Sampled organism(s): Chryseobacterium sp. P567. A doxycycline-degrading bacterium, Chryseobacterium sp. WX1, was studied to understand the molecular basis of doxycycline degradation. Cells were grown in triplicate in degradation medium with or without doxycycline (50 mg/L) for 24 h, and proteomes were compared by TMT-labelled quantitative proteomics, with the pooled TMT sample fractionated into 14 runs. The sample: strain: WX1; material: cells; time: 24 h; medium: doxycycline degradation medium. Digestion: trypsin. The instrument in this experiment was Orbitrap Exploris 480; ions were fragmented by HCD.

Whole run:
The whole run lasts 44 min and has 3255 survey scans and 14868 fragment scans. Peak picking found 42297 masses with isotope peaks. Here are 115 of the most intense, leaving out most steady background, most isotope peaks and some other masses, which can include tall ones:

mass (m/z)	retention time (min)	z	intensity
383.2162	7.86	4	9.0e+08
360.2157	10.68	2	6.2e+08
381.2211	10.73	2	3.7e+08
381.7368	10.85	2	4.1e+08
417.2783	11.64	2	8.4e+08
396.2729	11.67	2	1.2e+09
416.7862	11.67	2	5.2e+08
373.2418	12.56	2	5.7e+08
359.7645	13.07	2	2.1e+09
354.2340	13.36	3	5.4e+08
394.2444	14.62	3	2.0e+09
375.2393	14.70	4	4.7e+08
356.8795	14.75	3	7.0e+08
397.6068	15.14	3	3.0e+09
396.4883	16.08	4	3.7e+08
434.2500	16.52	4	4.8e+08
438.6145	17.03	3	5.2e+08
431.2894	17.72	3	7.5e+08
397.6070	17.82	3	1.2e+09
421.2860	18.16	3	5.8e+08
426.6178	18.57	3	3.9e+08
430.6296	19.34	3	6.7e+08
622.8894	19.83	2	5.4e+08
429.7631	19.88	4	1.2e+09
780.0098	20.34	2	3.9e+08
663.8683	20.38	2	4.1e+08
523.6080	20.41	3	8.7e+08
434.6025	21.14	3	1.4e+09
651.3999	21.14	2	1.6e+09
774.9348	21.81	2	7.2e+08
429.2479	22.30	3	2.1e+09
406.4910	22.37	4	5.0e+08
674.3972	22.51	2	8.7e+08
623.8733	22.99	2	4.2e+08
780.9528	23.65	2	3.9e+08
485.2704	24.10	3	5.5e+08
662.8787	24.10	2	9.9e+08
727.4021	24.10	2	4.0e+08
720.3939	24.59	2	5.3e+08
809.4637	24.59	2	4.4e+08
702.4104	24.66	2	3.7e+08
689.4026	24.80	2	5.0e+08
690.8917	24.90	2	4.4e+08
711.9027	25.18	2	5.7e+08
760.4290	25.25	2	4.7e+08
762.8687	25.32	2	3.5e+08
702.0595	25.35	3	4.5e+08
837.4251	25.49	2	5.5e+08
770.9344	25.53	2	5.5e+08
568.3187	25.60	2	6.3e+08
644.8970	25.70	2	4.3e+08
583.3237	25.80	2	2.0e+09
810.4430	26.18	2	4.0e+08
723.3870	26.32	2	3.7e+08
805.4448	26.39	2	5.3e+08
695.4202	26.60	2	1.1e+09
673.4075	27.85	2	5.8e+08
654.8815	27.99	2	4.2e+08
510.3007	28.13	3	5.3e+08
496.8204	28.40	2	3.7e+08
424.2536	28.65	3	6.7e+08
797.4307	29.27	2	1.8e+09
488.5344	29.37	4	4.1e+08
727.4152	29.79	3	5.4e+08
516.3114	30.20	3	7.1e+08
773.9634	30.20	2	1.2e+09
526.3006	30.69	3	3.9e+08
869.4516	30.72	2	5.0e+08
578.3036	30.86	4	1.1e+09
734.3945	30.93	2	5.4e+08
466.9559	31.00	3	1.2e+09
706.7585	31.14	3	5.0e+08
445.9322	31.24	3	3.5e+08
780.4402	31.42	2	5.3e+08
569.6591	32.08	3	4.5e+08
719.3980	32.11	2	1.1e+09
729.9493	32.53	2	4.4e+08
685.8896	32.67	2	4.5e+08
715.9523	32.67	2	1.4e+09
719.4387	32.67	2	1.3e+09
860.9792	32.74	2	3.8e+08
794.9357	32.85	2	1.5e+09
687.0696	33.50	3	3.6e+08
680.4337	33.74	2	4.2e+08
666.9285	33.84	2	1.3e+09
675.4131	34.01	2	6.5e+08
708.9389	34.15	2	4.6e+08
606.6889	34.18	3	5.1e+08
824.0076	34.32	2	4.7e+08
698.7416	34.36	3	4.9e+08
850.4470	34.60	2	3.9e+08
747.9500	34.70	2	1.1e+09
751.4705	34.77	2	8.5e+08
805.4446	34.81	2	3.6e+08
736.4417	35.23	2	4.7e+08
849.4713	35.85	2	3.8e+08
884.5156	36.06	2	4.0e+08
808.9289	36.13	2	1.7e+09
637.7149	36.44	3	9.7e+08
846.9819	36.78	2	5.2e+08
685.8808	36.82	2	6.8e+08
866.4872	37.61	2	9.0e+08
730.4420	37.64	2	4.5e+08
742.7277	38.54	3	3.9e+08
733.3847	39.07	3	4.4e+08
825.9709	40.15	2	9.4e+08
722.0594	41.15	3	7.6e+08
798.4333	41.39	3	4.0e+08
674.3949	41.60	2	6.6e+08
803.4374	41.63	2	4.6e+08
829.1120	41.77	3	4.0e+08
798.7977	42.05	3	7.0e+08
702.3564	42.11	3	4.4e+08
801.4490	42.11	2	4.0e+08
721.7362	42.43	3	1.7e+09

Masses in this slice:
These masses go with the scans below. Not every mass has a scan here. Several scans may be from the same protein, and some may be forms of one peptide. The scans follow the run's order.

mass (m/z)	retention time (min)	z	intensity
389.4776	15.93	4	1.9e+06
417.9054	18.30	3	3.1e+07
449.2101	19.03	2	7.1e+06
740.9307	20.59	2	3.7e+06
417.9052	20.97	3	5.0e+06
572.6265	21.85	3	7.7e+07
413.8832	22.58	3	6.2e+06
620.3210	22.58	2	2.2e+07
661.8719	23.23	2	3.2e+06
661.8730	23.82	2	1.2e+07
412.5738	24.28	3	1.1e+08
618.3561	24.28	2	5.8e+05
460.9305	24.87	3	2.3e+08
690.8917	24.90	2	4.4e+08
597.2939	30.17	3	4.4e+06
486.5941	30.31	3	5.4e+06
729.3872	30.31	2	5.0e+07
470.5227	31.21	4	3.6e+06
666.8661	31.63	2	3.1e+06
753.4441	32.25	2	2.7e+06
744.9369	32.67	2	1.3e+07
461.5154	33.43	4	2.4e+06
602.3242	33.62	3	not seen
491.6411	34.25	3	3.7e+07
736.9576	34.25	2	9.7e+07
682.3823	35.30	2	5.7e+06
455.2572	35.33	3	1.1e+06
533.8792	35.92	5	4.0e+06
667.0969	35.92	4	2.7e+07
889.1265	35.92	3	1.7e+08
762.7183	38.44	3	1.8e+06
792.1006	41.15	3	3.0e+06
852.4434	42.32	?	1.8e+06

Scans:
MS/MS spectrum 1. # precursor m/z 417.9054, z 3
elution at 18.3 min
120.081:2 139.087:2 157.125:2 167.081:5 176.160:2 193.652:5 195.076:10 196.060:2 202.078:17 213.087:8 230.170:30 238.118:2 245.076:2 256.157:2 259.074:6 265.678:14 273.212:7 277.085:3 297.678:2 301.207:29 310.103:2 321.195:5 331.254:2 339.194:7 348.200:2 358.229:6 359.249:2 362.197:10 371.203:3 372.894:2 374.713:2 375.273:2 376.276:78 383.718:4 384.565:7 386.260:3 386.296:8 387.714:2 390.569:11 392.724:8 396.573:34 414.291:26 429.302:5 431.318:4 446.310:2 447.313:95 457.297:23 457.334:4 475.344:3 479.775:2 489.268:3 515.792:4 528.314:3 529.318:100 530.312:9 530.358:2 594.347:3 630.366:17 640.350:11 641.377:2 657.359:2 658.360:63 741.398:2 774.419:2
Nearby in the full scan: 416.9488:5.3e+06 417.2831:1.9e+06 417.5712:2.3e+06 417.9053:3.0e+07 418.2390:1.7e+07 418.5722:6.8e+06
Leading candidate: [TMT6plex]-AIDEM[Oxidation]AK[TMT6plex]
Match probability: 99%
Assigned peaks: 230.170 (intact tag); 245.076 (int. DE); 259.074 (int. EM[Oxidation]-18); 265.678 (y3-64^2+); 273.212 (a1); 277.085 (int. EM[Oxidation]); 297.678 (y3^2+); 301.207 (b1); 359.249 (y1-17); 362.197 (y4^2+); 376.276 (y1); 386.296 (a2); 396.573 (p-64^3+); 414.291 (b2); 429.302 (y2-18); 447.313 (y2); 529.318 (b3); 594.347 (y3); 630.366 (a4); 640.350 (b4-18); 658.360 (b4); 741.398 (b5-64); 774.419 (y5-64)

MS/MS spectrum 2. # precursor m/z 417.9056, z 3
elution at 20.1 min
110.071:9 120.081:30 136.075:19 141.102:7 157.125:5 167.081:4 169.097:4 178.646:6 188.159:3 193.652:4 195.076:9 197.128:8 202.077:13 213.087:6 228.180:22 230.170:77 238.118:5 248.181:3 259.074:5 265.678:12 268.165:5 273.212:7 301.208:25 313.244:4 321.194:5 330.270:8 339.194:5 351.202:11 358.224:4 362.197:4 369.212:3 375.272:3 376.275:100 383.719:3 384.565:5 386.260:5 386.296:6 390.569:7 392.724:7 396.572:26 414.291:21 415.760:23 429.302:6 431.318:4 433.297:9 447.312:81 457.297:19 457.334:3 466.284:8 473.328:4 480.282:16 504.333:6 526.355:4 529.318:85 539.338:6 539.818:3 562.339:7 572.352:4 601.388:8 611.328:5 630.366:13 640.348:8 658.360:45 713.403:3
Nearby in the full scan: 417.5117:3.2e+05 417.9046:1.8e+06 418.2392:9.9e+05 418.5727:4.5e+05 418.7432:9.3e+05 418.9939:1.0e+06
The same precursor as scan 1, but 2 min later. Shared peaks include that scan's b1, b2, b3, b4, y1, y2 and y4^2+.
Leading candidate: [TMT6plex]-AIDEM[Oxidation]AK[TMT6plex]
Match probability: 99%
Assigned peaks: 230.170 (intact tag); 273.212 (a1); 301.208 (b1); 362.197 (y4^2+); 376.275 (y1); 386.296 (a2); 396.572 (p-64^3+); 414.291 (b2); 429.302 (y2-18); 447.312 (y2); 529.318 (b3); 630.366 (a4); 640.348 (b4-18); 658.360 (b4)

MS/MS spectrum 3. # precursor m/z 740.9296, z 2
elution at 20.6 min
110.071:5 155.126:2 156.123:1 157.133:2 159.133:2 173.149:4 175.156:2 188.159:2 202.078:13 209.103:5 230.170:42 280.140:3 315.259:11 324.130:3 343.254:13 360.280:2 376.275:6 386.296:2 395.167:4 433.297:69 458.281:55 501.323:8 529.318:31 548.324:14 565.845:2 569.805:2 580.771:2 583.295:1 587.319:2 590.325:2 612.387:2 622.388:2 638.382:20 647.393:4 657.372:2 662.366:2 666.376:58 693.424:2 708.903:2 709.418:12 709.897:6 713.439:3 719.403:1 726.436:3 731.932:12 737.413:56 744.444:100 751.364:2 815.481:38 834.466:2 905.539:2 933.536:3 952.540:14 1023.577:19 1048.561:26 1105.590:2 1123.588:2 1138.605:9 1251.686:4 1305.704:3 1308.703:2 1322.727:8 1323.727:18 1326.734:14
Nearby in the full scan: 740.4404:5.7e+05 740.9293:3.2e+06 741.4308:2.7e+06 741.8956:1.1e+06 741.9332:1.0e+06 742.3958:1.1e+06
Leading candidate: [TMT6plex]-IDAHAPVDGK[TMT6plex]
Match probability: 99%
Assigned peaks: 110.071 (immonium H); 209.103 (int. AH); 230.170 (intact tag); 280.140 (int. AHA); 315.259 (a1); 324.130 (int. DAH); 343.254 (b1); 376.275 (y1); 395.167 (int. DAHA); 433.297 (y2); 458.281 (b2); 501.323 (a3); 529.318 (b3); 548.324 (y3); 569.805 (y9^2+); 638.382 (a4); 647.393 (y4); 666.376 (b4); 709.418 (a5); 719.403 (b5-18); 726.436 (y5-18); 737.413 (b5); 744.444 (y5); 815.481 (y6); 834.466 (b6); 905.539 (a7); 933.536 (b7); 952.540 (y7); 1023.577 (y8); 1048.561 (b8); 1105.590 (b9); 1138.605 (y9)

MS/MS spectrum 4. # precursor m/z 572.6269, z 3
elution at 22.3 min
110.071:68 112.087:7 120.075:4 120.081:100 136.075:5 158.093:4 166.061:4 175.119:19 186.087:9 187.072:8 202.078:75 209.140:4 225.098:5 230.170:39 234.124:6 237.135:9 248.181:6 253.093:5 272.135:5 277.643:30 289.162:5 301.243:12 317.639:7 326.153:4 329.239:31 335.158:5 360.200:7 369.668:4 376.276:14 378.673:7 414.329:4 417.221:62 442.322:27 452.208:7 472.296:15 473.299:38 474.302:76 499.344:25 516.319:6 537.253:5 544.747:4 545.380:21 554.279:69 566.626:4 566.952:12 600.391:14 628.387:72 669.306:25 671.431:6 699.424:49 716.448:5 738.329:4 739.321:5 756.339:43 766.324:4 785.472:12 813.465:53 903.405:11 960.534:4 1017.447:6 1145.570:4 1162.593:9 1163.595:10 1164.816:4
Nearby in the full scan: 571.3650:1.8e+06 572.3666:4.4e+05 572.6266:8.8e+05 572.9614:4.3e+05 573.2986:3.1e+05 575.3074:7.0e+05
Leading candidate: [TMT6plex]-VIGEANFSDHGANR
Match probability: 99%
Assigned peaks: 110.071 (immonium H); 112.087 (immonium R-17); 120.081 (immonium F); 158.093 (y1-17); 175.119 (y1); 186.087 (int. AN); 187.072 (int. GE); 225.098 (int. DH-28); 230.170 (intact tag); 253.093 (int. DH); 272.135 (y2-17); 277.643 (y5^2+); 289.162 (y2); 301.243 (a1); 326.153 (y6-18^2+); 329.239 (b1); 335.158 (y6^2+); 360.200 (y3); 369.668 (y7-18^2+); 378.673 (y7^2+); 414.329 (a2); 417.221 (y4); 442.322 (b2); 452.208 (y8^2+); 499.344 (b3); 537.253 (y5-17); 544.747 (y10^2+); 554.279 (y5); 566.626 (p-18^3+); 566.952 (p-17^3+); 600.391 (a4); 628.387 (b4); 669.306 (y6); 671.431 (a5); 699.424 (b5); 738.329 (y7-18); 756.339 (y7); 785.472 (a6); 813.465 (b6); 903.405 (y8); 960.534 (b7); 1017.447 (y9); 1145.570 (b9-17); 1162.593 (b9); 1163.595 (b9 isotope)

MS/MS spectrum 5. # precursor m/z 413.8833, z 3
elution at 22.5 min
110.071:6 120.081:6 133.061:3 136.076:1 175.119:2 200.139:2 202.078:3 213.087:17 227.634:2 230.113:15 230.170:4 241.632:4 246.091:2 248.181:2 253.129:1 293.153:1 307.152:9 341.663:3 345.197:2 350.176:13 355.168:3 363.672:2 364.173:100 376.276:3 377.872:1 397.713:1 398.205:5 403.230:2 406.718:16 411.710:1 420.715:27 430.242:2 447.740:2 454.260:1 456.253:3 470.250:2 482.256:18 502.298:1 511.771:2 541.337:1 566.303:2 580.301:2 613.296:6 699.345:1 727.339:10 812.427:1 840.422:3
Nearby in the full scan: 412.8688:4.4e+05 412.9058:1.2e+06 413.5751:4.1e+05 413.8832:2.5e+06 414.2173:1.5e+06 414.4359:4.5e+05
Leading candidate: [TMT6plex]-DHMNLVAPN
Match probability: 99%
Assigned peaks: 110.071 (immonium H); 133.061 (y1); 213.087 (y2-17); 230.113 (y2); 230.170 (intact tag); 241.632 (b2^2+); 246.091 (int. MN); 307.152 (b3^2+); 345.197 (b1); 355.168 (b4-18^2+); 364.173 (b4^2+); 411.710 (b5-18^2+); 420.715 (b5^2+); 454.260 (a2); 470.250 (b6^2+); 482.256 (b2); 613.296 (b3); 699.345 (a4); 727.339 (b4); 812.427 (a5); 840.422 (b5)

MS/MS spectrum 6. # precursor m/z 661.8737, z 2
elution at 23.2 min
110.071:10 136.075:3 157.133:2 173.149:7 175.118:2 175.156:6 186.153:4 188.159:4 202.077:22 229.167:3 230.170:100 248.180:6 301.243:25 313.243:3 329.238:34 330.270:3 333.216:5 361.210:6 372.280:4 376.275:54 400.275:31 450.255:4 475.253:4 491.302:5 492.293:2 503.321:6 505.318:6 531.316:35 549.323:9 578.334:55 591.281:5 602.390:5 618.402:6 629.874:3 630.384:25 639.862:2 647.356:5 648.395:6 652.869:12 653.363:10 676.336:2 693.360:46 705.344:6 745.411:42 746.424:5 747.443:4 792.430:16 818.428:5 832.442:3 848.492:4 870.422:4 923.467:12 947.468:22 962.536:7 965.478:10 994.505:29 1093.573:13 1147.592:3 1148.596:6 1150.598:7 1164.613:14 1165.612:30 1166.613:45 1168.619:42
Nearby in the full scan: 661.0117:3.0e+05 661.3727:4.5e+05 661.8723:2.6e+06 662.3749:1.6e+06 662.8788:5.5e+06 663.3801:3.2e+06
Leading candidate: [TMT6plex]-MNTELEK[TMT6plex]
Match probability: 99%
Assigned peaks: 230.170 (intact tag); 333.216 (a1); 361.210 (b1); 376.275 (y1); 475.253 (b2); 505.318 (y2); 618.402 (y3); 652.869 (p-18^2+); 653.363 (p-17^2+); 705.344 (b4); 747.443 (y4); 818.428 (b5); 848.492 (y5); 947.468 (b6); 962.536 (y6)

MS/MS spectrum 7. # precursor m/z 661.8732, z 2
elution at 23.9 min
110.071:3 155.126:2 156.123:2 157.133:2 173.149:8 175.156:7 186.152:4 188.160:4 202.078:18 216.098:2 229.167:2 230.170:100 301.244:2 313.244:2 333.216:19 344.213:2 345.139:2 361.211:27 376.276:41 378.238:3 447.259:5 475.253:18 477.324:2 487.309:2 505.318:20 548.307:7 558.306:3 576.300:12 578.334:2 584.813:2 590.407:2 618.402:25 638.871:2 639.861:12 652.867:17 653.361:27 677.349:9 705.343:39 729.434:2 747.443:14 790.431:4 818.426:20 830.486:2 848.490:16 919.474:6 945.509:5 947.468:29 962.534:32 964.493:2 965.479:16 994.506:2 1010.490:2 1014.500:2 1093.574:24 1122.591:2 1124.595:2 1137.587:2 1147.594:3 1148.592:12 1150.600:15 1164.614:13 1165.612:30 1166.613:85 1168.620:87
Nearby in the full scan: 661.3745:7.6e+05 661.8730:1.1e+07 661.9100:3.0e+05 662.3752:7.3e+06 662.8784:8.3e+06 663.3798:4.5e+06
Same precursor as scan 6. The peaks in common include scan 6's b5, b6, y1, y2, y3, y4, y5 and y6.
Leading candidate: [TMT6plex]-MNTELEK[TMT6plex]
Match probability: 99%
Assigned peaks: 216.098 (int. NT); 230.170 (intact tag); 333.216 (a1); 345.139 (int. NTE); 361.211 (b1); 376.276 (y1); 447.259 (a2); 475.253 (b2); 487.309 (y2-18); 505.318 (y2); 548.307 (a3); 576.300 (b3); 618.402 (y3); 652.867 (p-18^2+); 653.361 (p-17^2+); 677.349 (a4); 705.343 (b4); 729.434 (y4-18); 747.443 (y4); 790.431 (a5); 818.426 (b5); 830.486 (y5-18); 848.490 (y5); 919.474 (a6); 945.509 (y6-17); 947.468 (b6); 962.534 (y6)

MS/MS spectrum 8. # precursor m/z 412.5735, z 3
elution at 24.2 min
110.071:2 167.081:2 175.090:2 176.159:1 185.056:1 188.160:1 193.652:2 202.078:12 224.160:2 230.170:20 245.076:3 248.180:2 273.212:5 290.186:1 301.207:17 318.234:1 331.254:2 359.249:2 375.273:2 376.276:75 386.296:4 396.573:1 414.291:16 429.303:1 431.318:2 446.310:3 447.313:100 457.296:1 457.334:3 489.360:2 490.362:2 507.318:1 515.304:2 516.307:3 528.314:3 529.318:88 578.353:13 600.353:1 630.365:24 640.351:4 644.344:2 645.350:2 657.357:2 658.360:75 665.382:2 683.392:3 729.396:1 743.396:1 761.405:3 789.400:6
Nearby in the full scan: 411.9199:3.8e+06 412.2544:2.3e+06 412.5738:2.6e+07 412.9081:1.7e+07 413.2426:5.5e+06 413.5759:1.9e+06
Relative to scan 1, this peptide measures about 16.00 Da lighter. Shared peaks include that scan's b1, b2, b3, b4, y1 and y2. Shifted by that mass: scan 1's y3 to 578.353.
Leading candidate: [TMT6plex]-AIDEMAK[TMT6plex]
Match probability: 98%
Assigned peaks: 224.160 (y2^2+); 230.170 (intact tag); 245.076 (int. DE); 273.212 (a1); 301.207 (b1); 359.249 (y1-17); 376.276 (y1); 386.296 (a2); 414.291 (b2); 429.303 (y2-18); 447.313 (y2); 529.318 (b3); 578.353 (y3); 630.365 (a4); 640.351 (b4-18); 658.360 (b4); 761.405 (a5); 789.400 (b5)

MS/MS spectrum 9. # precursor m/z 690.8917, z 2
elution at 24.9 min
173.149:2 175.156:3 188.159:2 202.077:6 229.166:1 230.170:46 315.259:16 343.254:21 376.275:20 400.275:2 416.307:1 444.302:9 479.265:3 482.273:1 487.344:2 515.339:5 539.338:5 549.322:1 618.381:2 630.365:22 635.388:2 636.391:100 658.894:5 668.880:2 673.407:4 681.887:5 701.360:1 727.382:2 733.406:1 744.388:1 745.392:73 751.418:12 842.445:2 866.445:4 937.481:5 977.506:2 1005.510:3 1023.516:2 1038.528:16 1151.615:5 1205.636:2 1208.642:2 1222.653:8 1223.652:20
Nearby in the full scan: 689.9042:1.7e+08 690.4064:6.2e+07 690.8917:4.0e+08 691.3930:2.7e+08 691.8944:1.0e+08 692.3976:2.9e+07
Leading candidate: [TMT6plex]-ITADDPYK[TMT6plex]
Match probability: 99%
Assigned peaks: 230.170 (intact tag); 315.259 (a1); 343.254 (b1); 376.275 (y1); 416.307 (a2); 444.302 (b2); 487.344 (a3); 515.339 (b3); 539.338 (y2); 618.381 (y3-18); 630.365 (b4); 636.391 (y3); 681.887 (p-18^2+); 727.382 (b5-18); 733.406 (y4-18); 745.392 (b5); 751.418 (y4); 842.445 (b6); 866.445 (y5); 937.481 (y6); 977.506 (a7); 1005.510 (b7); 1038.528 (y7)

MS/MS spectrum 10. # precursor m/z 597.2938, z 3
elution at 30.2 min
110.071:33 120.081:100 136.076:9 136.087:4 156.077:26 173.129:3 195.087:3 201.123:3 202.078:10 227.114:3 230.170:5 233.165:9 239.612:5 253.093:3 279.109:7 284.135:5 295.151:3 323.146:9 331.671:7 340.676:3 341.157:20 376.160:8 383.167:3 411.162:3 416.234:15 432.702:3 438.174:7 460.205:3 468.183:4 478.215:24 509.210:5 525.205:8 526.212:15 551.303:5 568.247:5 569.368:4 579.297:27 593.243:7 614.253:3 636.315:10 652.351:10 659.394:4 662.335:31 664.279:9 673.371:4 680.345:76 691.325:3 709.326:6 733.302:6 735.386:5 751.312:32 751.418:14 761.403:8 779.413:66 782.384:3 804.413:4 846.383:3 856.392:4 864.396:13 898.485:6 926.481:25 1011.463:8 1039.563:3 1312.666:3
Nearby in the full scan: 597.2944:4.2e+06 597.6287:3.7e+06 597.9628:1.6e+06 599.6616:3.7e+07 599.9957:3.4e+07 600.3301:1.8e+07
Leading candidate: [TMT6plex]-GEYTVFLSADHGGAH
Match probability: 99%
Assigned peaks: 110.071 (immonium H); 120.081 (immonium F); 136.076 (immonium Y); 156.077 (y1); 173.129 (int. TV-28); 195.087 (int. HG); 201.123 (int. TV); 227.114 (y2); 230.170 (intact tag); 239.612 (y5^2+); 253.093 (int. DH); 284.135 (y3); 323.146 (y4-18); 341.157 (y4); 376.160 (y8^2+); 411.162 (int. SADH); 416.234 (b2); 432.702 (y9^2+); 478.215 (y5); 551.303 (a3); 579.297 (b3); 593.243 (y6); 652.351 (a4); 662.335 (b4-18); 664.279 (y7); 680.345 (b4); 733.302 (y8-18); 751.312 (y8); 751.418 (a5); 761.403 (b5-18); 779.413 (b5); 782.384 (b13^2+); 846.383 (y9-18); 864.396 (y9); 898.485 (a6); 926.481 (b6); 1011.463 (y10); 1039.563 (b7); 1312.666 (b10)

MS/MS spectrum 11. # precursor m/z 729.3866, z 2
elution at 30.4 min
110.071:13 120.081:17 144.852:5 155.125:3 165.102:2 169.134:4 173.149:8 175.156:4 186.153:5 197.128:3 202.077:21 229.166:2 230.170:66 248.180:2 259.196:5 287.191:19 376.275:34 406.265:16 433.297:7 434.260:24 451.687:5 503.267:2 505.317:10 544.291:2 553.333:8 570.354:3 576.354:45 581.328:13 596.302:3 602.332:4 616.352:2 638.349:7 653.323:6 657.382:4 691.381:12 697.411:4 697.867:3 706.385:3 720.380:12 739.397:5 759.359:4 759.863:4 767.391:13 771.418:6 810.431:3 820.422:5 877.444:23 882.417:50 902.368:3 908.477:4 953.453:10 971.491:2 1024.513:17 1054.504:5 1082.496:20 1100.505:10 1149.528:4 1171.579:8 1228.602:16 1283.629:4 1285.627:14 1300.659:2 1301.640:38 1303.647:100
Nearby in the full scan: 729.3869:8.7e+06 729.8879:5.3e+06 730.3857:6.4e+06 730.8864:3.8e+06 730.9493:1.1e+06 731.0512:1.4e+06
Leading candidate: [TMT6plex]-GFFGEDAEK[TMT6plex]
Match probability: 99%
Assigned peaks: 120.081 (immonium F); 230.170 (intact tag); 259.196 (a1); 287.191 (b1); 376.275 (y1); 406.265 (a2); 434.260 (b2); 505.317 (y2); 553.333 (a3); 576.354 (y3); 581.328 (b3); 638.349 (b4); 691.381 (y4); 720.380 (p-18^2+); 739.397 (a5); 767.391 (b5); 820.422 (y5); 877.444 (y6); 882.417 (b6); 953.453 (b7); 1024.513 (y7); 1054.504 (a8); 1082.496 (b8); 1171.579 (y8)

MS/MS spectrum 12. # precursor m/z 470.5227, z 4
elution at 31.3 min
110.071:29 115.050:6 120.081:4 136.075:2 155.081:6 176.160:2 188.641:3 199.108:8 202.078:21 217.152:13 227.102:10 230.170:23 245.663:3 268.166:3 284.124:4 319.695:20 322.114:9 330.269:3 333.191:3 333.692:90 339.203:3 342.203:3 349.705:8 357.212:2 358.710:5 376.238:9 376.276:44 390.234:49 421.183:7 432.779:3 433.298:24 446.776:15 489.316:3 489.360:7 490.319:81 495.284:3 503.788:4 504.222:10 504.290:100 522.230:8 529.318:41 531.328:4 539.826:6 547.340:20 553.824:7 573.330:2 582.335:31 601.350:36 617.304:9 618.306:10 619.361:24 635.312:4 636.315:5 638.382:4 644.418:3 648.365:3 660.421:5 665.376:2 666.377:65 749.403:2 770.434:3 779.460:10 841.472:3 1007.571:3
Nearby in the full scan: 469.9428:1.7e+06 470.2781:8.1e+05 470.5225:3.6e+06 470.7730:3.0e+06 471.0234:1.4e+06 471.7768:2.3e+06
Leading candidate: [TMT6plex]-LADHIIDVGPEGGK[TMT6plex]
Match probability: 99%
Assigned peaks: 110.071 (immonium H); 115.050 (int. GG); 155.081 (int. GP); 188.641 (y1^2+); 199.108 (int. PE-28); 217.152 (y2^2+); 227.102 (int. PE); 230.170 (intact tag); 245.663 (y3^2+); 284.124 (int. GPE); 333.692 (b4^2+); 342.203 (int. IID); 349.705 (y5-18^2+); 358.710 (y5^2+); 376.276 (y1); 390.234 (b5^2+); 433.298 (y2); 446.776 (b6^2+); 490.319 (y3); 495.284 (b7-18^2+); 504.290 (b7^2+); 529.318 (b3); 553.824 (b8^2+); 573.330 (b9-18^2+); 582.335 (b9^2+); 601.350 (y4-18); 619.361 (y4); 638.382 (a4); 648.365 (b4-18); 666.377 (b4); 779.460 (b5); 1007.571 (b7)

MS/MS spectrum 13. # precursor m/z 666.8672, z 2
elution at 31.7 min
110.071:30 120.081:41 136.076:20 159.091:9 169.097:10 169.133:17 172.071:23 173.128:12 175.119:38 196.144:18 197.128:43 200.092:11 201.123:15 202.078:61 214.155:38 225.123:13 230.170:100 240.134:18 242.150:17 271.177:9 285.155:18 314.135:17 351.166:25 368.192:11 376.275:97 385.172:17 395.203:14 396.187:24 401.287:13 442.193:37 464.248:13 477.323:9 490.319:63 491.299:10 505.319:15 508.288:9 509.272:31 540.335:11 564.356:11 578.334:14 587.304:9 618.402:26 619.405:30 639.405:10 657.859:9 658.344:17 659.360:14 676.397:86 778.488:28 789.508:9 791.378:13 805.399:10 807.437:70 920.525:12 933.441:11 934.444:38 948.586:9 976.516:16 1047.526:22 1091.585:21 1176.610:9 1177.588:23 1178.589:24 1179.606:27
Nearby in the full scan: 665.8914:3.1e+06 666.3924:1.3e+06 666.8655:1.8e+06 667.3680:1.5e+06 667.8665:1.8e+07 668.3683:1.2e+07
Leading candidate: QLGNIMWNK[TMT6plex]
Match probability: 99%
Assigned peaks: 159.091 (immonium W); 214.155 (a2); 225.123 (b2-17); 230.170 (intact tag); 242.150 (b2); 271.177 (a3); 285.155 (int. LGN); 376.275 (y1); 395.203 (b4-18); 396.187 (b4-17); 490.319 (y2); 508.288 (b5-18); 509.272 (b5-17); 657.859 (p-18^2+); 676.397 (y3); 807.437 (y4); 920.525 (y5); 1091.585 (y7)

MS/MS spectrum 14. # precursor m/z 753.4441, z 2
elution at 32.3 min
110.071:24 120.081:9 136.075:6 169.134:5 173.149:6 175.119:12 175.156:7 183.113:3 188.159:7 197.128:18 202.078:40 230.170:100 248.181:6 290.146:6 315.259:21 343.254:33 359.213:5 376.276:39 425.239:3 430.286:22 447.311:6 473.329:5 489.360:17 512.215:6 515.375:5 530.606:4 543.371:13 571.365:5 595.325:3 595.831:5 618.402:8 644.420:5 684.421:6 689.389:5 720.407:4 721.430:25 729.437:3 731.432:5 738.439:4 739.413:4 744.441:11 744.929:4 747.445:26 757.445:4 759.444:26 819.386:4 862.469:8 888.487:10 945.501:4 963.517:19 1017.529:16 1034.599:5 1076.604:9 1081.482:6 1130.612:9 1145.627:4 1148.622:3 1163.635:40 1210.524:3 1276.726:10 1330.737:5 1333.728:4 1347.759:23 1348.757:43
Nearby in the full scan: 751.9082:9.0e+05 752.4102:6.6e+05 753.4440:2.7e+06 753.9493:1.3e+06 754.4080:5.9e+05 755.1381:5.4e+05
Leading candidate: [TMT6plex]-ISITDEELK[TMT6plex]
Match probability: 99%
Assigned peaks: 230.170 (intact tag); 315.259 (a1); 343.254 (b1); 376.276 (y1); 430.286 (b2); 489.360 (y2); 515.375 (a3); 543.371 (b3); 618.402 (y3); 644.420 (b4); 729.437 (y4-18); 744.441 (p-18^2+); 744.929 (p-17^2+); 747.445 (y4); 759.444 (b5); 862.469 (y5); 888.487 (b6); 945.501 (y6-18); 963.517 (y6); 1017.529 (b7); 1076.604 (y7); 1130.612 (b8); 1145.627 (y8-18); 1163.635 (y8)

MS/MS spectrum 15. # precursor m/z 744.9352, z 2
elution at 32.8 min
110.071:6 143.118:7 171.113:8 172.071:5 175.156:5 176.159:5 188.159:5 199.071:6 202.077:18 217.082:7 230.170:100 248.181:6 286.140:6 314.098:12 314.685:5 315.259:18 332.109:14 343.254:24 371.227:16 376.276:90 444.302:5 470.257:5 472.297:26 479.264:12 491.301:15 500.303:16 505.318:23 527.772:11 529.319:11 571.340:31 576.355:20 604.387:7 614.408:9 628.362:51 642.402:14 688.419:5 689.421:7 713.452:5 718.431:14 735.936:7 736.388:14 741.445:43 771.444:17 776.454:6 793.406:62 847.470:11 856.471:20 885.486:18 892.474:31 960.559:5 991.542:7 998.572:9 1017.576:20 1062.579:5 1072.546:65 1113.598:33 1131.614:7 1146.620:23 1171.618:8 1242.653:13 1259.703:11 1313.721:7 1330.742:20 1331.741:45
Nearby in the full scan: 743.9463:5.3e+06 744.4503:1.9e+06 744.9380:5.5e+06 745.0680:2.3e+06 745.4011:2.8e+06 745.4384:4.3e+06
Leading candidate: [TMT6plex]-IEGLENIDK[TMT6plex]
Match probability: 99%
Assigned peaks: 230.170 (intact tag); 315.259 (a1); 343.254 (b1); 376.276 (y1); 444.302 (a2); 472.297 (b2); 491.301 (y2); 529.319 (b3); 604.387 (y3); 614.408 (a4); 642.402 (b4); 718.431 (y4); 735.936 (p-18^2+); 771.444 (b5); 847.470 (y5); 885.486 (b6); 960.559 (y6); 998.572 (b7); 1017.576 (y7); 1113.598 (b8); 1146.620 (y8)

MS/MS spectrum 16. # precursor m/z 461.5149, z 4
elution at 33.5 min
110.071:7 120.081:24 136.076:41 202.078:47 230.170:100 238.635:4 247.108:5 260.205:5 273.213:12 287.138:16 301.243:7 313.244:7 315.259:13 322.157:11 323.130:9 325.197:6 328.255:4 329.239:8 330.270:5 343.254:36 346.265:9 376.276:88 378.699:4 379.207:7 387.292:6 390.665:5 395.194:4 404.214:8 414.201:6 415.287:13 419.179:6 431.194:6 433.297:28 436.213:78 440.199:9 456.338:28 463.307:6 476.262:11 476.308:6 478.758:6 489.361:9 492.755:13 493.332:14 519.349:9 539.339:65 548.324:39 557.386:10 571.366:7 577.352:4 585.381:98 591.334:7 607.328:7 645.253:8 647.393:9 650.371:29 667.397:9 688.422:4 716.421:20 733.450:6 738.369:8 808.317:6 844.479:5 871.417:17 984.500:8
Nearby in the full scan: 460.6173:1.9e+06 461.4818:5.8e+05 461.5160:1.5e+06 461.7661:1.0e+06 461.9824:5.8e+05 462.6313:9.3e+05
Leading candidate: [TMT6plex]-HEM[Oxidation]LDLVIVDGK[TMT6plex]
Match probability: 65%
Next best: [TMT6plex]-HEM[Oxidation]LDLVVIDGK[TMT6plex], 35%
Assigned peaks, taking the likeliest candidate: 110.071 (immonium H); 230.170 (intact tag); 322.157 (b3^2+); 376.276 (y1); 378.699 (b4^2+); 415.287 (y2-18); 433.297 (y2); 436.213 (b5^2+); 492.755 (b6^2+); 548.324 (y3); 647.393 (y4); 871.417 (b5); 984.500 (b6)

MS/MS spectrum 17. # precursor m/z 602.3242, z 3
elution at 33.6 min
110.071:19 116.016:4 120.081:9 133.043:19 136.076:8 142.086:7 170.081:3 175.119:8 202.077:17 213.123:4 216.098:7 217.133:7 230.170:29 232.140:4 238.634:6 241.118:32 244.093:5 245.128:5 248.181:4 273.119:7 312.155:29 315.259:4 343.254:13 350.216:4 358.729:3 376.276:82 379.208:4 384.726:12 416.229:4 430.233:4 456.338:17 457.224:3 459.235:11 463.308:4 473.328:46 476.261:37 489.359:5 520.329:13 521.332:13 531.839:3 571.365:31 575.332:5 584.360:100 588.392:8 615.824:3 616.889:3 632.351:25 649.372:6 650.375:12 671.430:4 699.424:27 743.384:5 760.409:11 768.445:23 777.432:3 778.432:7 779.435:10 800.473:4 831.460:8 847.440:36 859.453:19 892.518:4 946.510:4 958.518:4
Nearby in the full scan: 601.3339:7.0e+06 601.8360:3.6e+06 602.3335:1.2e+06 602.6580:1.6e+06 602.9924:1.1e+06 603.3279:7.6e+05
Leading candidate: [TMT6plex]-IIDQC[Carbamidomethyl]VSQGVPFGR
Match probability: 99%
Assigned peaks: 120.081 (immonium F); 133.043 (immonium C(cam)); 175.119 (y1); 230.170 (intact tag); 232.140 (y2); 238.634 (y4^2+); 273.119 (int. SQG); 315.259 (a1); 343.254 (b1); 379.208 (y3); 456.338 (b2); 459.235 (y4-17); 476.261 (y4); 571.365 (b3); 575.332 (y5); 632.351 (y6); 671.430 (a4); 699.424 (b4); 743.384 (y7-17); 760.409 (y7); 831.460 (a5); 847.440 (y8); 859.453 (b5); 946.510 (y9); 958.518 (b6)

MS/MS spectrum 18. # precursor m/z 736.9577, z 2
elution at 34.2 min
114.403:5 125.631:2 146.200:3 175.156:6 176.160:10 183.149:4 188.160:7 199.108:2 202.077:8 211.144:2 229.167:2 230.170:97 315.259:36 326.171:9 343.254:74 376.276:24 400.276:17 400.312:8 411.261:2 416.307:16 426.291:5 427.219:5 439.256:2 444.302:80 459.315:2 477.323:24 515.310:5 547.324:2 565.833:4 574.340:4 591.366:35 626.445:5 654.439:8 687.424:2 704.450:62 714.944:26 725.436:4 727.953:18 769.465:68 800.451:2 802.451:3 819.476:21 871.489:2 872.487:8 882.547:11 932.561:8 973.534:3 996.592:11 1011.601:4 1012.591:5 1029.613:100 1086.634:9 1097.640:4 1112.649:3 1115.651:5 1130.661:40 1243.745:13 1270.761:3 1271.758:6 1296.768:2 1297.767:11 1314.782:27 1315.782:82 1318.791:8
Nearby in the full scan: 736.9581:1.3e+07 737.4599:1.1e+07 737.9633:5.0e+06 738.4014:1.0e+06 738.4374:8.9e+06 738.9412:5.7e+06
Leading candidate: [TMT6plex]-LTPLDINTK[TMT6plex]
Match probability: 99%
Assigned peaks: 183.149 (int. PL-28); 199.108 (int. TP); 211.144 (int. PL); 230.170 (intact tag); 315.259 (a1); 326.171 (int. PLD); 343.254 (b1); 376.276 (y1); 416.307 (a2); 426.291 (b2-18); 427.219 (int. TPLD); 439.256 (int. PLDI); 444.302 (b2); 459.315 (y2-18); 477.323 (y2); 515.310 (y7^2+); 565.833 (y8^2+); 574.340 (y3-17); 591.366 (y3); 626.445 (a4); 654.439 (b4); 687.424 (y4-17); 704.450 (y4); 727.953 (p-18^2+); 769.465 (b5); 802.451 (y5-17); 819.476 (y5); 882.547 (b6); 932.561 (y6); 996.592 (b7); 1011.601 (y7-18); 1012.591 (y7-17); 1029.613 (y7); 1097.640 (b8); 1112.649 (y8-18); 1130.661 (y8)

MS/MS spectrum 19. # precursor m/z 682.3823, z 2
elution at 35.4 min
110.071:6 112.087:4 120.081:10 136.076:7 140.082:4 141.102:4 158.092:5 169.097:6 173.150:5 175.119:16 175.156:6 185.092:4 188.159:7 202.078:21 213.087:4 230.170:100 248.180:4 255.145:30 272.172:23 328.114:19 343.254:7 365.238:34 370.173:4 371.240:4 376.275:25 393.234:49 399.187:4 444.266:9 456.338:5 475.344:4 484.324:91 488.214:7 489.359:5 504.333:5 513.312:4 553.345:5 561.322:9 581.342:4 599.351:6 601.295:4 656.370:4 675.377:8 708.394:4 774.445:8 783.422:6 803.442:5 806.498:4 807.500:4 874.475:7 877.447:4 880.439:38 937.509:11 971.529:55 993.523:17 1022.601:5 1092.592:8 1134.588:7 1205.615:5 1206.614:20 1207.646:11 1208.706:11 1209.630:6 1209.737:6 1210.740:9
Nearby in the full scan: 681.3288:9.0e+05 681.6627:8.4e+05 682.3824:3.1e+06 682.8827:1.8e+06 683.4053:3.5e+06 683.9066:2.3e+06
Leading candidate: [TMT6plex]-YPAFGN[Deamidated]LVPR
Match probability: 99%
Assigned peaks: 112.087 (immonium R-17); 120.081 (immonium F); 136.076 (immonium Y); 141.102 (int. PA-28); 158.092 (y1-17); 169.097 (int. PA); 175.119 (y1); 230.170 (intact tag); 255.145 (y2-17); 272.172 (y2); 365.238 (a1); 371.240 (y3); 393.234 (b1); 484.324 (y4); 488.214 (int. PAFGN[Deamidated]); 561.322 (b3); 599.351 (y5); 601.295 (int. PAFGN[Deamidated]L); 656.370 (y6); 708.394 (b4); 803.442 (y7); 874.475 (y8); 880.439 (b6); 971.529 (y9); 993.523 (b7); 1092.592 (b8)

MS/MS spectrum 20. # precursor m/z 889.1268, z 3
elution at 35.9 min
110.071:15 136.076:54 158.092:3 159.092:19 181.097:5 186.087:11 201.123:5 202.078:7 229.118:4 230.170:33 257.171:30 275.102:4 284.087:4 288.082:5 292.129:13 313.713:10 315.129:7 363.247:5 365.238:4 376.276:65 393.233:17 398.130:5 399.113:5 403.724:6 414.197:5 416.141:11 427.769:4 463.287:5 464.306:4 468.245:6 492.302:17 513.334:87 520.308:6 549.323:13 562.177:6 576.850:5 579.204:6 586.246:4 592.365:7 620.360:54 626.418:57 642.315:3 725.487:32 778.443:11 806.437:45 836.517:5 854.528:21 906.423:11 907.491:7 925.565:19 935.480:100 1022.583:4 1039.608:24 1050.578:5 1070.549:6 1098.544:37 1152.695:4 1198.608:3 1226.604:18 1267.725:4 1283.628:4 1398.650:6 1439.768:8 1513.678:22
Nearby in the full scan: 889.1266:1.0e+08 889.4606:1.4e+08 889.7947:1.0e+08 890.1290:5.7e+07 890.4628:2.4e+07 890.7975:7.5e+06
Leading candidate: [TMT6plex]-YVGAWEYQGDDINAEVLHK[TMT6plex]
Match probability: 99%
Assigned peaks: 110.071 (immonium H); 136.076 (immonium Y); 158.092 (int. QG-28); 159.092 (immonium W); 186.087 (int. QG); 201.123 (int. DI-28); 229.118 (int. DI); 230.170 (intact tag); 257.171 (y2^2+); 288.082 (int. GDD); 292.129 (int. YQ); 313.713 (y3^2+); 315.129 (int. NAE); 363.247 (y4^2+); 365.238 (a1); 376.276 (y1); 393.233 (b1); 414.197 (int. DINA); 416.141 (int. QGDD); 427.769 (y5^2+); 463.287 (y6^2+); 464.306 (a2); 492.302 (b2); 513.334 (y2); 520.308 (y7^2+); 549.323 (b3); 576.850 (y8^2+); 592.365 (a4); 620.360 (b4); 626.418 (y3); 725.487 (y4); 778.443 (a5); 806.437 (b5); 836.517 (y5-18); 854.528 (y5); 907.491 (a6); 925.565 (y6); 935.480 (b6); 1022.583 (y7-17); 1039.608 (y7); 1070.549 (a7); 1098.544 (b7); 1152.695 (y8); 1198.608 (a8); 1226.604 (b8); 1267.725 (y9); 1283.628 (b9); 1398.650 (b10); 1439.768 (y11); 1513.678 (b11)

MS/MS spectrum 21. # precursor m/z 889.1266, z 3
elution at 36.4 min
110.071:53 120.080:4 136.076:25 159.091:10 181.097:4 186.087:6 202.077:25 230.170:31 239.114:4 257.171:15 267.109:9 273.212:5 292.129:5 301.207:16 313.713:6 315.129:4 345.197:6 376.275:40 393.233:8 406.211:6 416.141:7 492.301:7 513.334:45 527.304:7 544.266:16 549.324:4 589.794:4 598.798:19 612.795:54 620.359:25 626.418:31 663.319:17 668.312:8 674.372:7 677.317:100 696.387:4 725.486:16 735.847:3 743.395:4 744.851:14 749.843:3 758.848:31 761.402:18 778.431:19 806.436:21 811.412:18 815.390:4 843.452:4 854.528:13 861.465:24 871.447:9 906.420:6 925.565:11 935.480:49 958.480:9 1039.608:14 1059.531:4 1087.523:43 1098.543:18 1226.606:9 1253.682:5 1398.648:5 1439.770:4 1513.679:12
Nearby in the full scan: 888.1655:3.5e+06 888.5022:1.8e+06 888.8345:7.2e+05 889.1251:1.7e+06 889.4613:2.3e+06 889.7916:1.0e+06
The same precursor as scan 20. Shared peaks include that scan's y2^2+, y3, y3^2+, y4, y5, y6, y7 and y11.
Leading candidate: [TMT6plex]-YVGAWEYQGDDINAEVLHK[TMT6plex]
Match probability: 99%
Assigned peaks: 110.071 (immonium H); 136.076 (immonium Y); 159.091 (immonium W); 186.087 (int. QG); 230.170 (intact tag); 257.171 (y2^2+); 292.129 (int. YQ); 313.713 (y3^2+); 315.129 (int. NAE); 376.275 (y1); 393.233 (b1); 416.141 (int. QGDD); 492.301 (b2); 513.334 (y2); 549.324 (b3); 620.359 (b4); 626.418 (y3); 725.486 (y4); 806.436 (b5); 854.528 (y5); 925.565 (y6); 935.480 (b6); 1039.608 (y7); 1098.543 (b7); 1226.606 (b8); 1398.648 (b10); 1439.770 (y11); 1513.679 (b11)

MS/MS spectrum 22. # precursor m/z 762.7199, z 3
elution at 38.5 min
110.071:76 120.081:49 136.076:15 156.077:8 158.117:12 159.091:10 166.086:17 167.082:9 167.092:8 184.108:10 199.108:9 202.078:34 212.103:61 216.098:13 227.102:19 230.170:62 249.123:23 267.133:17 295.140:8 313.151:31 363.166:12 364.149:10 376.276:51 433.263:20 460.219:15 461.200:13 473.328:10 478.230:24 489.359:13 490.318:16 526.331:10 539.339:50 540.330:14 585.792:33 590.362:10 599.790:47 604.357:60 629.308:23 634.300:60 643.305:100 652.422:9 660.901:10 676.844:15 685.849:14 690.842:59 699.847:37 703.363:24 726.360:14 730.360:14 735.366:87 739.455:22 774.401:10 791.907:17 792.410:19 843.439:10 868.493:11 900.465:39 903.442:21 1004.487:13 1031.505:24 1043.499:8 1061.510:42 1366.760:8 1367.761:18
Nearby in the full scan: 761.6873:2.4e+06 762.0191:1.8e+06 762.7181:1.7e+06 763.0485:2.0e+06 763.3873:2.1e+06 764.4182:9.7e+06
Leading candidate: [TMT6plex]-NLMDAETGHSLALPEPNTF
Match probability: 90%
Assigned peaks: 110.071 (immonium H); 120.081 (immonium F); 166.086 (y1); 184.108 (int. PN-28); 199.108 (int. PE-28); 212.103 (int. PN); 216.098 (int. NT); 227.102 (int. PE); 230.170 (intact tag); 249.123 (y2-18); 267.133 (y2); 295.140 (int. PNT-18); 313.151 (int. PNT); 363.166 (y3-18); 364.149 (y3-17); 460.219 (y4-18); 461.200 (y4-17); 478.230 (y4); 599.790 (b9^2+); 634.300 (b10-18^2+); 643.305 (b10^2+); 690.842 (b11-18^2+); 699.847 (b11^2+); 703.363 (b4); 726.360 (b12-18^2+); 735.366 (b12^2+); 774.401 (b5); 791.907 (b13^2+); 792.410 (b13^2+ isotope); 903.442 (b6); 1004.487 (b7); 1043.499 (b8-18); 1061.510 (b8)

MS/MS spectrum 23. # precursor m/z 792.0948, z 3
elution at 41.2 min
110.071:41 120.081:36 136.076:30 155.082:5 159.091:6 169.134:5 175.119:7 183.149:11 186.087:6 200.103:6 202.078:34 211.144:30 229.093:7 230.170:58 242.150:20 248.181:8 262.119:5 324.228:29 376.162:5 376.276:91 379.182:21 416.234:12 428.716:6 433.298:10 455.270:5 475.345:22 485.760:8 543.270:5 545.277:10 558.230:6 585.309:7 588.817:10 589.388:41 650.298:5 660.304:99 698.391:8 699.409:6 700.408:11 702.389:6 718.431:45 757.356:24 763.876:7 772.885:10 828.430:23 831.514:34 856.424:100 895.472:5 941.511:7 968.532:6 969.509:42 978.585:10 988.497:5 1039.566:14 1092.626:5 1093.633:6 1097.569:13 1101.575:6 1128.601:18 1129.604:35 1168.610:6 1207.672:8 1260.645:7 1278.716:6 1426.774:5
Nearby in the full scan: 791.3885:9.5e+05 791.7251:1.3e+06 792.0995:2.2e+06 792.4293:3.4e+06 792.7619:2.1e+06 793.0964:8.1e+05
Leading candidate: [TMT6plex]-ADEDPVIQANNFLENVK[TMT6plex]
Match probability: 99%
Assigned peaks: 120.081 (immonium F); 186.087 (int. AN); 200.103 (int. QA); 229.093 (int. NN); 230.170 (intact tag); 242.150 (int. IQ); 262.119 (int. NF); 376.162 (int. NNF); 376.276 (y1); 416.234 (b2); 475.345 (y2); 545.277 (b3); 589.388 (y3); 660.304 (b4); 718.431 (y4); 757.356 (b5); 828.430 (a6); 831.514 (y5); 856.424 (b6); 941.511 (a7); 969.509 (b7); 978.585 (y6); 1092.626 (y7); 1093.633 (y7 isotope); 1097.569 (b8); 1168.610 (b9)

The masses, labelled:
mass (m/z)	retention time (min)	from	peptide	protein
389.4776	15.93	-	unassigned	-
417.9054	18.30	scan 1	[TMT6plex]-AIDEM[Oxidation]AK[TMT6plex]	rpsR
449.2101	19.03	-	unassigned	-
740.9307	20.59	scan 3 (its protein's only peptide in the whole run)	[TMT6plex]-IDAHAPVDGK[TMT6plex]	Serine hydrolase (A0A411DPF1) (rests on one peptide)
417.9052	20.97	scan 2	[TMT6plex]-AIDEM[Oxidation]AK[TMT6plex]	rpsR
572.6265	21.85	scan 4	[TMT6plex]-VIGEANFSDHGANR	succinate dehydrogenase (A0A411DI48)
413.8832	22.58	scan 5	[TMT6plex]-DHMNLVAPN	succinate dehydrogenase (A0A411DI48)
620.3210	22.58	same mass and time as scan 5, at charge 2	[TMT6plex]-DHMNLVAPN	succinate dehydrogenase (A0A411DI48)
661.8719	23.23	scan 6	[TMT6plex]-MNTELEK[TMT6plex]	succinate dehydrogenase (A0A411DI48)
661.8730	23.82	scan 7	[TMT6plex]-MNTELEK[TMT6plex]	succinate dehydrogenase (A0A411DI48)
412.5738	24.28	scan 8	[TMT6plex]-AIDEMAK[TMT6plex]	rpsR
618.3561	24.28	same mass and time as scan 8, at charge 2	[TMT6plex]-AIDEMAK[TMT6plex]	rpsR
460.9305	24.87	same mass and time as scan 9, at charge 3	[TMT6plex]-ITADDPYK[TMT6plex]	succinate dehydrogenase (A0A411DI48)
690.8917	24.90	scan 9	[TMT6plex]-ITADDPYK[TMT6plex]	succinate dehydrogenase (A0A411DI48)
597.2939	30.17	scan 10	[TMT6plex]-GEYTVFLSADHGGAH	Alkaline phosphatase family protein (A0A411DJM1)
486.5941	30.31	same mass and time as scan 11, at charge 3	[TMT6plex]-GFFGEDAEK[TMT6plex]	Alkaline phosphatase family protein (A0A411DJM1)
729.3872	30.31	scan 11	[TMT6plex]-GFFGEDAEK[TMT6plex]	Alkaline phosphatase family protein (A0A411DJM1)
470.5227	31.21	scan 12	[TMT6plex]-LADHIIDVGPEGGK[TMT6plex]	uvrA
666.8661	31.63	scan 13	QLGNIMWNK[TMT6plex]	succinate dehydrogenase (A0A411DI48)
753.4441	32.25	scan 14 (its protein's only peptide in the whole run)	[TMT6plex]-ISITDEELK[TMT6plex]	Crp/Fnr family transcriptional regulator (A0A411DL15) (rests on one peptide)
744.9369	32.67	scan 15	[TMT6plex]-IEGLENIDK[TMT6plex]	uvrA
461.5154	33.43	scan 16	[TMT6plex]-HEM[Oxidation]LDLVIVDGK[TMT6plex] (uncertain)	succinate dehydrogenase (A0A411DI48), if the peptide is right
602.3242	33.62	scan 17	[TMT6plex]-IIDQC[Carbamidomethyl]VSQGVPFGR	succinate dehydrogenase (A0A411DI48)
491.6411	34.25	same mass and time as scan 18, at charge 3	[TMT6plex]-LTPLDINTK[TMT6plex]	rpsR
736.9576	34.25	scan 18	[TMT6plex]-LTPLDINTK[TMT6plex]	rpsR
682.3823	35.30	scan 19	[TMT6plex]-YPAFGN[Deamidated]LVPR	succinate dehydrogenase (A0A411DI48)
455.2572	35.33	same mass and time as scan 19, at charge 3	[TMT6plex]-YPAFGN[Deamidated]LVPR	succinate dehydrogenase (A0A411DI48)
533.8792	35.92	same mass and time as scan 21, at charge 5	[TMT6plex]-YVGAWEYQGDDINAEVLHK[TMT6plex]	succinate dehydrogenase (A0A411DI48)
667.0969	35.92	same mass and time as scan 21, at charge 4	[TMT6plex]-YVGAWEYQGDDINAEVLHK[TMT6plex]	succinate dehydrogenase (A0A411DI48)
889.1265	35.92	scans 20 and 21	[TMT6plex]-YVGAWEYQGDDINAEVLHK[TMT6plex]	succinate dehydrogenase (A0A411DI48)
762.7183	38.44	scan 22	[TMT6plex]-NLMDAETGHSLALPEPNTF	uvrA
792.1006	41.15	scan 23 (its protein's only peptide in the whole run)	[TMT6plex]-ADEDPVIQANNFLENVK[TMT6plex]	Lysozyme (A0A1N7LP29) (rests on one peptide)
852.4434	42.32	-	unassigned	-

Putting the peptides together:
- Scans 1, 2, 8 and 18: 2 peptides of Small ribosomal subunit protein bS18 (rpsR, A0A1Z3W0Y0, Chryseobacterium indologenes). These scans cover residues 2-8 and 21-29 of its 100 residues.
- Scans 4, 5, 6, 7, 9, 13, 17, 19, 20 and 21: 8 peptides of succinate dehydrogenase (EU348_02085, A0A411DI48, Chryseobacterium indologenes). These scans cover residues 22-30, 124-137, 329-338, 415-422, 453-466, 536-544, 581-587 and 636-654 of its 670 residues. Scan 16 may belong here too.
- Scans 10 and 11: 2 peptides of Alkaline phosphatase family protein (EU348_04510, A0A411DJM1, Chryseobacterium indologenes). These scans cover residues 345-359 and 372-380 of its 548 residues.
- Scans 12, 15 and 22: 3 peptides of UvrABC system protein A (uvrA, A0A411DID4, Chryseobacterium indologenes). These scans cover residues 253-271, 678-686 and 899-912 of its 943 residues.